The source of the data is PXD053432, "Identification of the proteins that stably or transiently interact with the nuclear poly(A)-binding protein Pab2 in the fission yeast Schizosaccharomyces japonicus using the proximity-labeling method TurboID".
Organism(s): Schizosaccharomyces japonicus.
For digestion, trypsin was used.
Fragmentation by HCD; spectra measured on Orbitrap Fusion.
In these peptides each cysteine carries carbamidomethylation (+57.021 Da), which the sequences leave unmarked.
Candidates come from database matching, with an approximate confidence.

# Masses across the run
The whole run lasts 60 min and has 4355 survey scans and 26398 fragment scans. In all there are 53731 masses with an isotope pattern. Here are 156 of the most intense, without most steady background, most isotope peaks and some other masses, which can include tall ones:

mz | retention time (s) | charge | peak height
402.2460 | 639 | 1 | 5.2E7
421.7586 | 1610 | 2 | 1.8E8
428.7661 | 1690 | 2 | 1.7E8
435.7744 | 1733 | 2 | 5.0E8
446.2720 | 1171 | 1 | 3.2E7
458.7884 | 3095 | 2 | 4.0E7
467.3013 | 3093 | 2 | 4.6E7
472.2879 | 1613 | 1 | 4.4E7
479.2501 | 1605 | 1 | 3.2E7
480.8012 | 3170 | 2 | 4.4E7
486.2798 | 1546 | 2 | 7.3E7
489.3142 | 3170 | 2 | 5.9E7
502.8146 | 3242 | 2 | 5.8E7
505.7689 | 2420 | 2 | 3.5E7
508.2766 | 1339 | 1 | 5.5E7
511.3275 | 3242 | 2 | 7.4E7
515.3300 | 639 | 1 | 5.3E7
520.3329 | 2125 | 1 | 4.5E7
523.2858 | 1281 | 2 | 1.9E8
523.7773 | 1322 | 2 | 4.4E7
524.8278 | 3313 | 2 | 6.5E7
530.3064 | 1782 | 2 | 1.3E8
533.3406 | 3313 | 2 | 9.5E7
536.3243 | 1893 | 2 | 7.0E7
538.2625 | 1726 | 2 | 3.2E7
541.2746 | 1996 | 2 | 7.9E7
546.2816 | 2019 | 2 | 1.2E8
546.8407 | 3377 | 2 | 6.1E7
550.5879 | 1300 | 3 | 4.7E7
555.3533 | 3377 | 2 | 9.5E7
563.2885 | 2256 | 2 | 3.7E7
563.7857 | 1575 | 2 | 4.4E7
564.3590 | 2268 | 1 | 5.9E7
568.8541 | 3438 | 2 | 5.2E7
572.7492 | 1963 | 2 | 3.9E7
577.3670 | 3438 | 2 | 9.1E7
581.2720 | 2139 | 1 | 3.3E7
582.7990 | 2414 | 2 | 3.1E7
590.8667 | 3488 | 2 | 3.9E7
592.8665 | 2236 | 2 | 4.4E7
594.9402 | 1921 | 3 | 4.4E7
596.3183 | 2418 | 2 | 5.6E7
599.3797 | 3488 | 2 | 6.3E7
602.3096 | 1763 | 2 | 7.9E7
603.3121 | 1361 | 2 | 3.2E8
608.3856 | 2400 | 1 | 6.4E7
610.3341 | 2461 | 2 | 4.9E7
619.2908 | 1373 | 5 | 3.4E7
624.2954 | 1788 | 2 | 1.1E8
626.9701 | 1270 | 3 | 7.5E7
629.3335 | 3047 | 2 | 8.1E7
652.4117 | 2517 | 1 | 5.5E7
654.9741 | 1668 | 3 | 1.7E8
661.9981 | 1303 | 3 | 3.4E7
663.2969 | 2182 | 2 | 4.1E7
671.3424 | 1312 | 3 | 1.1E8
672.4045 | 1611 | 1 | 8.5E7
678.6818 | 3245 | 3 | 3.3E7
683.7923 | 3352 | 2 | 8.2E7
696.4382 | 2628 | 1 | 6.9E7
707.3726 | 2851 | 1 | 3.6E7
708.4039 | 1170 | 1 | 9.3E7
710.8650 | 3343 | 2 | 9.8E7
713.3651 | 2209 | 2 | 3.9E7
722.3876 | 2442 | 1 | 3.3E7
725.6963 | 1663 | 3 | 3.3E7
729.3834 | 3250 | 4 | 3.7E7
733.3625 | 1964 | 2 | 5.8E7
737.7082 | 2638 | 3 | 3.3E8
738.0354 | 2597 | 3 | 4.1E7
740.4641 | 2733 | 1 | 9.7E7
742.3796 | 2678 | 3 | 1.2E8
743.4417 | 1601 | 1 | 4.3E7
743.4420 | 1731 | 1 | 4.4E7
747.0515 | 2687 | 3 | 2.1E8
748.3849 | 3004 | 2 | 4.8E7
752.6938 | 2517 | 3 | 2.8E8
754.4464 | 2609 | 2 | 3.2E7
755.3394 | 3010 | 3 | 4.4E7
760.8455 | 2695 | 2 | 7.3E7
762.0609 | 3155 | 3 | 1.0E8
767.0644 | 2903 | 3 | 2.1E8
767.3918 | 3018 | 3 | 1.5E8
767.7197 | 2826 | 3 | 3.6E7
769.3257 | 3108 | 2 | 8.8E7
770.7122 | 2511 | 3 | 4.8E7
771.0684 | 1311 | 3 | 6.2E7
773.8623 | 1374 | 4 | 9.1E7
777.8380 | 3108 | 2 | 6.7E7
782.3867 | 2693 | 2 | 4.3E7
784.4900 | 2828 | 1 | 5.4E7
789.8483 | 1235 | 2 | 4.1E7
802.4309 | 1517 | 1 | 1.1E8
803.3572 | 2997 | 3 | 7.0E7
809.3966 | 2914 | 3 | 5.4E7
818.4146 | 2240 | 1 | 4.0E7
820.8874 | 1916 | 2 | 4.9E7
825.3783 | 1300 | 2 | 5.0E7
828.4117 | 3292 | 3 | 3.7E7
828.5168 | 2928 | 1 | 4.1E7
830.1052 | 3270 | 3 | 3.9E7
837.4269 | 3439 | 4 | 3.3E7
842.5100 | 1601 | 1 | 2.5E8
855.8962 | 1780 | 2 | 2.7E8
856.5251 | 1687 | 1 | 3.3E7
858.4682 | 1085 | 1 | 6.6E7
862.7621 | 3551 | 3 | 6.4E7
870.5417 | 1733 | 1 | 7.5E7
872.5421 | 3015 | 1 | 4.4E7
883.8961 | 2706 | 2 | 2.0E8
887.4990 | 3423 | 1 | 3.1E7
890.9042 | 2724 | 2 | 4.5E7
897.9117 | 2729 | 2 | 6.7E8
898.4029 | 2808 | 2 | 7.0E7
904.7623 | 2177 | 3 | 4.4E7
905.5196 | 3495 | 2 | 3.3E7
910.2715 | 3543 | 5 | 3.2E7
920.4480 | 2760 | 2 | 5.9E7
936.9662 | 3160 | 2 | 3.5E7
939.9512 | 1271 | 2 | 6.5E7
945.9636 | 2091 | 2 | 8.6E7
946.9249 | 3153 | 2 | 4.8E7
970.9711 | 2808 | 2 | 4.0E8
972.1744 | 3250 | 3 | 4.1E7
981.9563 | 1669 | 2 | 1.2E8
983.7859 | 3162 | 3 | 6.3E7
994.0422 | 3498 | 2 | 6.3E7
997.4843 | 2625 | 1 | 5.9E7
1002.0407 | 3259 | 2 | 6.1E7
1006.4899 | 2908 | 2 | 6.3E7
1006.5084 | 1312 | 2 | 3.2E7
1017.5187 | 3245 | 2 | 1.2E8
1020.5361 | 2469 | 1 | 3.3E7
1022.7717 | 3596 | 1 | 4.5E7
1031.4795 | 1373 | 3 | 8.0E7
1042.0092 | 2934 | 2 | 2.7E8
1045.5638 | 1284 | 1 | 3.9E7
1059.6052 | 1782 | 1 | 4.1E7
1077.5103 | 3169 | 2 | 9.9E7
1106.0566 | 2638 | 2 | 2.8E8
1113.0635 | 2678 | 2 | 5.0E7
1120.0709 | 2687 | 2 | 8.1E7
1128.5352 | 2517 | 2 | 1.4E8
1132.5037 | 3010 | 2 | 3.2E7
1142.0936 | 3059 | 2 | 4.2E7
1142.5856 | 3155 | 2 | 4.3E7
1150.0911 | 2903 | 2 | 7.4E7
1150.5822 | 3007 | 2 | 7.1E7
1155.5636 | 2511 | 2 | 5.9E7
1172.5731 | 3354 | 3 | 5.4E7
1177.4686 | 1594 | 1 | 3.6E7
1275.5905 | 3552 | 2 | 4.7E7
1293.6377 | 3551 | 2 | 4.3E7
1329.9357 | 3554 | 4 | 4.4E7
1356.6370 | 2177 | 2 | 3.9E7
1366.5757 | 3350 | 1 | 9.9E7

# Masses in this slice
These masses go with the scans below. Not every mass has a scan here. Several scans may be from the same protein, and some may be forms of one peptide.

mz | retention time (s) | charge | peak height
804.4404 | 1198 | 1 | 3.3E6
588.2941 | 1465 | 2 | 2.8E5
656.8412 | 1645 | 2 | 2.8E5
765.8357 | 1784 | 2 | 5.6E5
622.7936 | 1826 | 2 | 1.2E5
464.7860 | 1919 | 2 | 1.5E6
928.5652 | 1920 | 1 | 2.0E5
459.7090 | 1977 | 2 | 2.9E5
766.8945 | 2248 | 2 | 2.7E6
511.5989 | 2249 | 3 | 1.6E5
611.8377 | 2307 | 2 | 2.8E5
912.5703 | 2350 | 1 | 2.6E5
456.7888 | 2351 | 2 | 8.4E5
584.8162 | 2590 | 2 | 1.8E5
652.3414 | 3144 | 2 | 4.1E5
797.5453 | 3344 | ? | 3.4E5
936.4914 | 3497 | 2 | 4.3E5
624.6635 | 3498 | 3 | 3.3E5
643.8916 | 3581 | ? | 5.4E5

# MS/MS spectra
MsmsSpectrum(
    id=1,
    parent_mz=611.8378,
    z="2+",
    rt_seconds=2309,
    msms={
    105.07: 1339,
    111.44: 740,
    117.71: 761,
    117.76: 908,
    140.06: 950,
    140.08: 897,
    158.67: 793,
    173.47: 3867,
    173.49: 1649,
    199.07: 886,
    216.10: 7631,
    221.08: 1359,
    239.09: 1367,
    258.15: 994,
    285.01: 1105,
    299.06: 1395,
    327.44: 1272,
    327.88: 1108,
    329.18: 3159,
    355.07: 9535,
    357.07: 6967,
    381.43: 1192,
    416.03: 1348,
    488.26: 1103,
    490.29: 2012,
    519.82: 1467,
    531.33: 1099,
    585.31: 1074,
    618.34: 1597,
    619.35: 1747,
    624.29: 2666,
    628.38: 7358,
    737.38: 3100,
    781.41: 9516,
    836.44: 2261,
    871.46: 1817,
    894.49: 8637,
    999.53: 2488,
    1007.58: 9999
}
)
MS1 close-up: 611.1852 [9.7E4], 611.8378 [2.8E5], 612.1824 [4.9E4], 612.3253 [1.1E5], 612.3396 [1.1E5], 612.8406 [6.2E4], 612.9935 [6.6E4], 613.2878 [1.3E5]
Peak labels:
| m/z | ion |
|---|---|
| 490.29 | y4 |
| 781.41 | y6 +YQ |
| 894.49 | y7 +L |
| 1007.58 | y8 +L |
| 216.10 | b2 +SQ |
| 329.18 | b3 +L |
| 258.15 | y2-H2O |
| 199.07 | b2-NH3 |
Interpretation: SQLLYQTLEK, 0.99
From: Phosphoserine aminotransferase (ser1, B6K167)

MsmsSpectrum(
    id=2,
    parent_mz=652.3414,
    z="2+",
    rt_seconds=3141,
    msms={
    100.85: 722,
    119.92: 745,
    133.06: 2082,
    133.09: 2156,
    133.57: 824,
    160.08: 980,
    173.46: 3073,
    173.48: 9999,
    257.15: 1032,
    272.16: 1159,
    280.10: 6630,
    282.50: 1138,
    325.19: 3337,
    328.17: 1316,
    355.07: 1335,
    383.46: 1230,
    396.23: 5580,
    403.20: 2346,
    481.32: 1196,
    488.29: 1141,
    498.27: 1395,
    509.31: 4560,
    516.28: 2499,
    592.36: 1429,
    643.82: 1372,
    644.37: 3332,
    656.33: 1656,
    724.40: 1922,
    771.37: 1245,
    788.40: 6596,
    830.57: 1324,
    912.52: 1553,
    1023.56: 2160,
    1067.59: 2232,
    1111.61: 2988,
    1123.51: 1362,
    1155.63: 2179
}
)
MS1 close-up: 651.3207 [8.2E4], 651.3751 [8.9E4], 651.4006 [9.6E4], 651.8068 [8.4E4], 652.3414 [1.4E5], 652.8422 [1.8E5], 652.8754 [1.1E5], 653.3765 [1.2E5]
Peak labels:
| m/z | ion |
|---|---|
| 133.06 | y1 +N |
| 280.10 | y2 +M[Oxidation] |
| 788.40 | y7 |
| 403.20 | b4 |
| 516.28 | b5 +L |
| 724.40 | y7-CH4SO |
| 771.37 | y7-NH3 |
| 1155.63 | y11-NH3 |
| 328.17 | b3-H2O |
| 498.27 | b5-H2O |
| 488.29 | a5 |
| 643.82 | precursor-NH3 2+ |
| 272.16 | int TLG |
| 325.19 | int PVQ |
| 396.23 | int PVQA |
| 509.31 | int PVQAI |
Interpretation: MTLGLPVQAIM[Oxidation]N, 0.85 / another sequence or form, 0.15
From: 60S ribosomal protein L23 (rpl23a, B6JXG0)

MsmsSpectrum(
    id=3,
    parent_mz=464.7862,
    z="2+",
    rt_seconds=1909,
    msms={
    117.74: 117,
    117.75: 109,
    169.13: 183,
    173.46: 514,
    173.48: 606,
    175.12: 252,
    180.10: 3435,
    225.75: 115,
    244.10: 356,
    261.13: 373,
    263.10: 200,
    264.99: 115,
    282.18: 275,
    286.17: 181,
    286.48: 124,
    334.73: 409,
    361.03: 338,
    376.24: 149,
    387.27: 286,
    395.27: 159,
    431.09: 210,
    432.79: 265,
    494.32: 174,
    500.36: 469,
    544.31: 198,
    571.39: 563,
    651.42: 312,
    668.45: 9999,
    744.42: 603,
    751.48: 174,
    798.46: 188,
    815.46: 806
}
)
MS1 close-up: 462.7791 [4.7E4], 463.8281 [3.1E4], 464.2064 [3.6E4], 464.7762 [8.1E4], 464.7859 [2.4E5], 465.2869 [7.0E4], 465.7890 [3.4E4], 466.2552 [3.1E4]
Peak labels:
| m/z | ion |
|---|---|
| 175.12 | y1 +R |
| 387.27 | y3 +IV |
| 500.36 | y4 +I |
| 571.39 | y5 +A |
| 668.45 | y6 +P |
| 334.73 | y6 2+ |
| 261.13 | b2 +IM[Oxidation] |
| 651.42 | y6-NH3 |
| 751.48 | y7-CH4SO |
| 798.46 | y7-NH3 |
| 432.79 | precursor-CH4SO 2+ |
| 282.18 | int PAI |
| 395.27 | int PAII |
Interpretation: IM[Oxidation]PAIIVR, 0.99
From: 60S ribosomal protein L23 (rpl23a, B6JXG0)

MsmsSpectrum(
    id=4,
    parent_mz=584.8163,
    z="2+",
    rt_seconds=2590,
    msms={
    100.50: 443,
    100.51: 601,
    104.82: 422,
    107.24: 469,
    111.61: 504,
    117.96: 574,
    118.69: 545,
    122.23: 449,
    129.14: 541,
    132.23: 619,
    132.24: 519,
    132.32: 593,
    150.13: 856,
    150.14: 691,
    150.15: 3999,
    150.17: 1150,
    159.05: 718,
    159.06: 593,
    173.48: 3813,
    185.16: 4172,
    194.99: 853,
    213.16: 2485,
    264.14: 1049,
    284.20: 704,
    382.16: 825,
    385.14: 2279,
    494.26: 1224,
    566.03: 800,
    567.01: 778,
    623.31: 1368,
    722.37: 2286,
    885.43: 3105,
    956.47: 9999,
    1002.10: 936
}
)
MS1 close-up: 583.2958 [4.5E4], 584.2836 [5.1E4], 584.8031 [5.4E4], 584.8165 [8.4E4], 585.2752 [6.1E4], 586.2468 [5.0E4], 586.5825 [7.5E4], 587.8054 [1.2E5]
Peak labels:
| m/z | ion |
|---|---|
| 494.26 | y4 |
| 623.31 | y5 +E |
| 722.37 | y6 +V |
| 885.43 | y7 +Y |
| 956.47 | y8 +A |
| 213.16 | b2 +LV |
| 284.20 | b3 +A |
| 185.16 | a2 |
Interpretation: LVAYVEEFAK, 0.99
From: Phosphoserine aminotransferase (ser1, B6K167)

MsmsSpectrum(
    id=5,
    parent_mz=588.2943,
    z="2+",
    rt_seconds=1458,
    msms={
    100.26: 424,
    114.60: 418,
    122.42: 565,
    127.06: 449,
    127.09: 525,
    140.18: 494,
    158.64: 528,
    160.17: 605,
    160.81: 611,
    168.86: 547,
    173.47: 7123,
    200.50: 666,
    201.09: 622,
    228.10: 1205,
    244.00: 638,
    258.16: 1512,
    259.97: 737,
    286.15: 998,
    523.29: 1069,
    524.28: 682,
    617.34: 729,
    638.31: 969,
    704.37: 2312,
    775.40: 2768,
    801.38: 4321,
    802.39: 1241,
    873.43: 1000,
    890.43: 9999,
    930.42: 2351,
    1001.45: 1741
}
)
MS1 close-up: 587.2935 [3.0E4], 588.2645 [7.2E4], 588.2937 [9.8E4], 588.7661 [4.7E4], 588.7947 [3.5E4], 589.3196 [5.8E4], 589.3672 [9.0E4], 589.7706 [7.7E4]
Peak labels:
| m/z | ion |
|---|---|
| 617.34 | y6 |
| 704.37 | y7 +S |
| 775.40 | y8 +A |
| 890.43 | y9 +D |
| 286.15 | b2 +VW |
| 258.16 | a2 |
Interpretation: VWDASTNAGVR, 0.99
From: WD repeat protein (pwp1, B6JZW4)
Probably co-isolated: SSAEYDASFAK (2+, m/z 588.26): y5 523.29, y6 638.31, y7 801.38, y8 930.42, y9 1001.45

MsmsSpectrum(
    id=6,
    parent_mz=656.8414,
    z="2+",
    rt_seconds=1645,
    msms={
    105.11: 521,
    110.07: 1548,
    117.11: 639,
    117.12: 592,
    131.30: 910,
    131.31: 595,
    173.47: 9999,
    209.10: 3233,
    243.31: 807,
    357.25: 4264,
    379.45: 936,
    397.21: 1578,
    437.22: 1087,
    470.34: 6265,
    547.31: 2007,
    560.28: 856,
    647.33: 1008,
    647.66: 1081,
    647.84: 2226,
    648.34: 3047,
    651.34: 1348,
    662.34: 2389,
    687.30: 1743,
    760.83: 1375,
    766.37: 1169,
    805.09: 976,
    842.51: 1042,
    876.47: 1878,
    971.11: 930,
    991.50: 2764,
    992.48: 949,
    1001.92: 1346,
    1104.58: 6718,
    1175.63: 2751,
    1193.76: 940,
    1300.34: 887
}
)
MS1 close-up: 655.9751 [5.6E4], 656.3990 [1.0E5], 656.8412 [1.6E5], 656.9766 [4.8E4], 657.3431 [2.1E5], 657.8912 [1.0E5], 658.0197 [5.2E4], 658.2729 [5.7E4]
Peak labels:
| m/z | ion |
|---|---|
| 547.31 | y5 |
| 662.34 | y6 +N[Deamidated] |
| 876.47 | y8 +TL |
| 991.50 | y9 +D |
| 1104.58 | y10 +L |
| 1175.63 | y11 +A |
| 209.10 | b2 +HA |
| 437.22 | b4 +LD |
| 651.34 | b6 +TL |
| 766.37 | b7 +N[Deamidated] |
| 647.84 | precursor-H2O 2+ |
| 648.34 | precursor-NH3 2+ |
| 110.07 | imm(H) |
Interpretation: HALDTLN[Deamidated]GETIK, 0.99
From: mRNA export factor Srp2 (srp2, B6JVL1)

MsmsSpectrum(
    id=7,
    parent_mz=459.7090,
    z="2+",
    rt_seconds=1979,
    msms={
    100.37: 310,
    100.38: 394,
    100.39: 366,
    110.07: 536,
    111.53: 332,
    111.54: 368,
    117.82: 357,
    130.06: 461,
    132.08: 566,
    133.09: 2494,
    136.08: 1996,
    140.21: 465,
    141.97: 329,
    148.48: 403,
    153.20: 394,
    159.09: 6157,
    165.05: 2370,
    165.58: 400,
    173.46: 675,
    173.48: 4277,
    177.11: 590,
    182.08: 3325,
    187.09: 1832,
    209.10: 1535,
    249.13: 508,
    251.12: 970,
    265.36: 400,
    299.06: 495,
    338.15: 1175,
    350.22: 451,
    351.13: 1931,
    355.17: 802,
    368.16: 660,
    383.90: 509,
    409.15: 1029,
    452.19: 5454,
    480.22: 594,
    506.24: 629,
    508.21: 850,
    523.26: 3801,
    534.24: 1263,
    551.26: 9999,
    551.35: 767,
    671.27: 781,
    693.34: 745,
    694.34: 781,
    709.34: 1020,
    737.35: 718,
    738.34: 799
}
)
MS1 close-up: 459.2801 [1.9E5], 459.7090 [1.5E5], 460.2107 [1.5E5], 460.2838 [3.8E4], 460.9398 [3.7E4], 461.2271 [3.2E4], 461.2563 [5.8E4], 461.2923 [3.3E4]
Peak labels: none made
Interpretation: no peptide assigned

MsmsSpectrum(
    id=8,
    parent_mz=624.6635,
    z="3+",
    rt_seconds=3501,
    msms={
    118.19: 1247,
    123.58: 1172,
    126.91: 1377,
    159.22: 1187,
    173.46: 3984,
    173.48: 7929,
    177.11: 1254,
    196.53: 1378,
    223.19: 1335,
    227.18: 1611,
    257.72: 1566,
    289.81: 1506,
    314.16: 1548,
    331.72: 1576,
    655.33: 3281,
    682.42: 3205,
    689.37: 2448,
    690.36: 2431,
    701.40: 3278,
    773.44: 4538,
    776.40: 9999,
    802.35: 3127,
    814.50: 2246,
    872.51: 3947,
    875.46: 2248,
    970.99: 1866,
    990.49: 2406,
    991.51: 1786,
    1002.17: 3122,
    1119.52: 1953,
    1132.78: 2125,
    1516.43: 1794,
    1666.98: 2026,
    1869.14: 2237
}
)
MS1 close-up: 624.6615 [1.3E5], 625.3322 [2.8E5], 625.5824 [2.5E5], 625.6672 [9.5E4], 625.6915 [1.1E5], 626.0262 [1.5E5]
Peak labels:
| m/z | ion |
|---|---|
| 689.37 | y5 |
| 776.40 | y6 +S |
| 875.46 | y7 +V |
| 990.49 | y8 +D |
| 1119.52 | y9 +E |
| 227.18 | b2 +LI |
| 682.42 | b6 |
Interpretation: LIVENLAEDVSWQDLK, 0.90
From: mRNA export factor Srp2 (srp2, B6JVL1)

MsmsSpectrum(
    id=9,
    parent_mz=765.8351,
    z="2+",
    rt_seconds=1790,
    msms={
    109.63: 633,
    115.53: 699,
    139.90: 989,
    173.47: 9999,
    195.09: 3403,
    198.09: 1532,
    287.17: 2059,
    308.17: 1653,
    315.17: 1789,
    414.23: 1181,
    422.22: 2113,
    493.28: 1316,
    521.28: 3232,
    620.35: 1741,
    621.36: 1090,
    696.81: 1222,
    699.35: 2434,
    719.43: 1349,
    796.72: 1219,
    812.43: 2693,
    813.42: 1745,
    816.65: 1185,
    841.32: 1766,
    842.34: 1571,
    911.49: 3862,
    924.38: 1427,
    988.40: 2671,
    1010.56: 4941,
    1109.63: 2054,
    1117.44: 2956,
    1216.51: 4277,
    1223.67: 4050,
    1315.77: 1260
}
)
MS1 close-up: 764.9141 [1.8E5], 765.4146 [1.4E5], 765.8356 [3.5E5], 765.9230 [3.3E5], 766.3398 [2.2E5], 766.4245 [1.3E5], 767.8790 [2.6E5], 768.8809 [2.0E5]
Peak labels:
| m/z | ion |
|---|---|
| 841.32 | y7 |
| 988.40 | y8 +F |
| 1117.44 | y9 +E |
| 1216.51 | y10 +V |
| 315.17 | b4 |
| 414.23 | b5 +V |
| 198.09 | b3-H2O |
| 287.17 | a4 |
Interpretation: GTGVVEFSTEDDM[Oxidation]K, 0.90
From: mRNA export factor Srp2 (srp2, B6JVL1)
Probably co-isolated: GHINVVVIGHVDSGK (2+, m/z 765.92): b2 195.09, b3 308.17, b4 422.22, b5 521.28, b6 620.35, y7 699.35, y8 812.43, y10 1010.56, y11 1109.63

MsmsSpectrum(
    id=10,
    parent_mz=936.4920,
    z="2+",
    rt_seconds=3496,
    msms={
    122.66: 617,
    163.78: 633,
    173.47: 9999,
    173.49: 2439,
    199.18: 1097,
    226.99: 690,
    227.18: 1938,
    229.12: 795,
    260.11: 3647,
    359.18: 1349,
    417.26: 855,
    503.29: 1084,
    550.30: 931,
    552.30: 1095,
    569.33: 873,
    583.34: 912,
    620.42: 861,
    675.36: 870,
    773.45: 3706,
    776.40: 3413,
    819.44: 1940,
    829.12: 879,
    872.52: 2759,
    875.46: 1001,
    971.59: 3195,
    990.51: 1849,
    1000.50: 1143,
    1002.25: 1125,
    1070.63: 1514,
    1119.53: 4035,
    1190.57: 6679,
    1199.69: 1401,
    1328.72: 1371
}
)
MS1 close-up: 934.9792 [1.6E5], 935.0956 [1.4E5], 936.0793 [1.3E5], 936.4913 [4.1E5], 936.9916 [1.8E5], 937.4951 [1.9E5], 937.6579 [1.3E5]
Same neutral mass as scan 8, in a different charge state and at about the same time. Shared peaks include scan 8's b2, y6, y7, y8 and y9.
Peak labels:
| m/z | ion |
|---|---|
| 503.29 | y4 |
| 776.40 | y6 +SW |
| 875.46 | y7 +V |
| 990.51 | y8 +D |
| 1119.53 | y9 +E |
| 1190.57 | y10 +A |
| 227.18 | b2 +LI |
| 569.33 | b5 +VEN |
| 552.30 | b5-NH3 |
| 199.18 | a2 |
Interpretation: LIVENLAEDVSWQDLK, 0.99
From: mRNA export factor Srp2 (srp2, B6JVL1)

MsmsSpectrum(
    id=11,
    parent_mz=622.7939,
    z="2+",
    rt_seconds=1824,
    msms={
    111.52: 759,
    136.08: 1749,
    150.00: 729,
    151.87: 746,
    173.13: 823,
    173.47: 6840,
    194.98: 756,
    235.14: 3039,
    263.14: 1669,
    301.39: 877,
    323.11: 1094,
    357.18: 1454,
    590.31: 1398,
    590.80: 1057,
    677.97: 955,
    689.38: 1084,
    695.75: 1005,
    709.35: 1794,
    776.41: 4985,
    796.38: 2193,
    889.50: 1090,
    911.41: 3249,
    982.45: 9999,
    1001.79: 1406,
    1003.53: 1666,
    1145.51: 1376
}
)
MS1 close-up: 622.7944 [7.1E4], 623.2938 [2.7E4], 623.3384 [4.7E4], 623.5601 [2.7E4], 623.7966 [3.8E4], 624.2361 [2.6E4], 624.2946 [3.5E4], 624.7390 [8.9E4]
Peak labels:
| m/z | ion |
|---|---|
| 709.35 | y5 |
| 796.38 | y6 +S |
| 911.41 | y7 +D |
| 982.45 | y8 +A |
| 1145.51 | y9 +Y |
| 263.14 | b2 +VY |
| 235.14 | a2 |
| 136.08 | imm(Y) |
Interpretation: VYADSEEYLR, 0.99
From: Histidine-containing response regulator phosphotransferase Mpr1 (mpr1, T0TB60)

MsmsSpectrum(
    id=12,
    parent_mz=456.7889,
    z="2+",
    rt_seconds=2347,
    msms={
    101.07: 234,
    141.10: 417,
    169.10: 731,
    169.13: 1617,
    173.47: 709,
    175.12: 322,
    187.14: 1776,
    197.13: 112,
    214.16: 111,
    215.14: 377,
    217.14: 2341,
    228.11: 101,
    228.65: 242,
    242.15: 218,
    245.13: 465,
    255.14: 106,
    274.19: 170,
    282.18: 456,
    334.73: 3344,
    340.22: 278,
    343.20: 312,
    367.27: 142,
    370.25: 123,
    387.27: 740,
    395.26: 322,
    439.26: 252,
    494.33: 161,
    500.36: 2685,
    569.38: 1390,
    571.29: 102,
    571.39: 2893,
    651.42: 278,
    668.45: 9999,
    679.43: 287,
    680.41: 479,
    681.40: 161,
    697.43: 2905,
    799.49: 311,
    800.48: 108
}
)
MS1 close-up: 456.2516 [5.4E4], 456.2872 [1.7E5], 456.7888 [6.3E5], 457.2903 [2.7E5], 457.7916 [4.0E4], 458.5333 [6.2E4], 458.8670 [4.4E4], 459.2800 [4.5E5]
Relative to scan 3, the neutral mass is about 15.99 Da lighter. Shared peaks include that scan's y1, y3, y4, y5, y6 and y6 2+. Shifted by that mass: scan 3's b2 to 245.13.
Peak labels:
| m/z | ion |
|---|---|
| 175.12 | y1 +R |
| 274.19 | y2 +V |
| 387.27 | y3 +I |
| 500.36 | y4 +I |
| 571.39 | y5 +A |
| 668.45 | y6 +P |
| 334.73 | y6 2+ |
| 799.49 | y7 +M |
| 245.13 | b2 +IM |
| 370.25 | y3-NH3 |
| 651.42 | y6-NH3 |
| 217.14 | a2 |
| 141.10 | int PA-CO |
| 169.10 | int PA |
| 282.18 | int PAI |
| 395.26 | int PAII |
| 494.33 | int PAIIV |
Interpretation: IMPAIIVR, 0.99
From: 60S ribosomal protein L23 (rpl23a, B6JXG0)

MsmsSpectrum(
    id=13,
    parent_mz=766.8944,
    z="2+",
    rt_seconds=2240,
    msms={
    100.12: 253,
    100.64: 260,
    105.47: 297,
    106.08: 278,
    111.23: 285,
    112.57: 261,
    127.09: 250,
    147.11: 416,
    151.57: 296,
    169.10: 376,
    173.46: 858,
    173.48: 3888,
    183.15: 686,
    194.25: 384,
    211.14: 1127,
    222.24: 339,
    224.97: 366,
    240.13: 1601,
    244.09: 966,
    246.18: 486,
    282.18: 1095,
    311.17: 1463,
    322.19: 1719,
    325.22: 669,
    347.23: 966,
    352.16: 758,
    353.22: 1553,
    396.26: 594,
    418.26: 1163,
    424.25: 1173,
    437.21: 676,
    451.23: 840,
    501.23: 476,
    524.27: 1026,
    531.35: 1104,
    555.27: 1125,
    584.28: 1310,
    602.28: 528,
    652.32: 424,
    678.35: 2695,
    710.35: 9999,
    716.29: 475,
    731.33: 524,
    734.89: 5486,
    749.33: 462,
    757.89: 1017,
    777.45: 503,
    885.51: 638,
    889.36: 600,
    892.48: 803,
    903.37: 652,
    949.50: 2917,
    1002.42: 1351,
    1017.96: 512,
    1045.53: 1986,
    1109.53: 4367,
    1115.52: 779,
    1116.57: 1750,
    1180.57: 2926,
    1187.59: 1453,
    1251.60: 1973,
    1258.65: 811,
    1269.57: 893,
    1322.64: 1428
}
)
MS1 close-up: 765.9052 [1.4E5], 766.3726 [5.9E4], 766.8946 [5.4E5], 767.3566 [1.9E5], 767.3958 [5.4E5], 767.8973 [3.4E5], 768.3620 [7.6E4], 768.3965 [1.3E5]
Peak labels:
| m/z | ion |
|---|---|
| 147.11 | y1 +K |
| 246.18 | y2 +V |
| 347.23 | y3 +T |
| 418.26 | y4 +A |
| 531.35 | y5 +L |
| 777.45 | y7 +M[Oxidation]V |
| 892.48 | y8 +D |
| 949.50 | y9 +G |
| 1109.53 | y10 +C |
| 555.27 | y10 2+ |
| 1180.57 | y11 +A |
| 1251.60 | y12 +A |
| 1322.64 | y13 +A |
| 710.35 | y14 2+ +P |
| 211.14 | b2 +LP |
| 282.18 | b3 +A |
| 353.22 | b4 +A |
| 424.25 | b5 +A |
| 903.37 | b9 |
| 1115.52 | b11 +VL |
| 885.51 | y9-CH4SO |
| 1045.53 | y10-CH4SO |
| 1116.57 | y11-CH4SO |
| 1258.65 | y13-CH4SO |
| 678.35 | y14-CH4SO 2+ |
| 183.15 | a2 |
| 325.22 | a4 |
| 396.26 | a5 |
| 734.89 | precursor-CH4SO 2+ |
| 757.89 | precursor-H2O 2+ |
| 169.10 | int PA |
| 240.13 | int PAA |
| 311.17 | int PAAA |
Interpretation: LPAAACGDM[Oxidation]VLATVK, 0.99
From: 60S ribosomal protein L23 (rpl23a, B6JXG0)

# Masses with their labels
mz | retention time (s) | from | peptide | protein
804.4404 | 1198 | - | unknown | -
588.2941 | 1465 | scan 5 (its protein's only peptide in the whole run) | VWDASTNAGVR | pwp1 (rests on one peptide)
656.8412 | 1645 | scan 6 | HALDTLN[Deamidated]GETIK | srp2
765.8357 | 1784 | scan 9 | GTGVVEFSTEDDM[Oxidation]K | srp2
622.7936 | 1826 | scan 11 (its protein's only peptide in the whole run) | VYADSEEYLR | mpr1 (rests on one peptide)
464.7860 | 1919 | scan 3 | IM[Oxidation]PAIIVR | rpl23a
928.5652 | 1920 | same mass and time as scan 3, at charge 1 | IM[Oxidation]PAIIVR | rpl23a
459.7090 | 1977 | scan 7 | unknown | -
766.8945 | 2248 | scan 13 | LPAAACGDM[Oxidation]VLATVK | rpl23a
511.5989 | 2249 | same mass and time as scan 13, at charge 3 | LPAAACGDM[Oxidation]VLATVK | rpl23a
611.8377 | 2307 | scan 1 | SQLLYQTLEK | ser1
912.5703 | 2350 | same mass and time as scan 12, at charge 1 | IMPAIIVR | rpl23a
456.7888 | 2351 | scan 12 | IMPAIIVR | rpl23a
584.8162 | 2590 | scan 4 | LVAYVEEFAK | ser1
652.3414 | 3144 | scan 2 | MTLGLPVQAIM[Oxidation]N | rpl23a
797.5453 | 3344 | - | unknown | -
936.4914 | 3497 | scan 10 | LIVENLAEDVSWQDLK | srp2
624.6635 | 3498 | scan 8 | LIVENLAEDVSWQDLK | srp2
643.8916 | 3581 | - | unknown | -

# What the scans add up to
- Scans 1 and 4: 2 peptides of Phosphoserine aminotransferase (ser1, B6K167). These scans cover residues 300-309 and 377-386 of its 388 residues.
- Scans 2, 3, 12 and 13: 3 peptides of 60S ribosomal protein L23 (rpl23a, B6JXG0). These scans cover residues 15-26, 51-65 and 75-82 of its 139 residues.
- Scans 6, 8, 9 and 10: 3 peptides of mRNA export factor Srp2 (srp2, B6JVL1). These scans cover residues 99-114 and 134-159 of its 377 residues.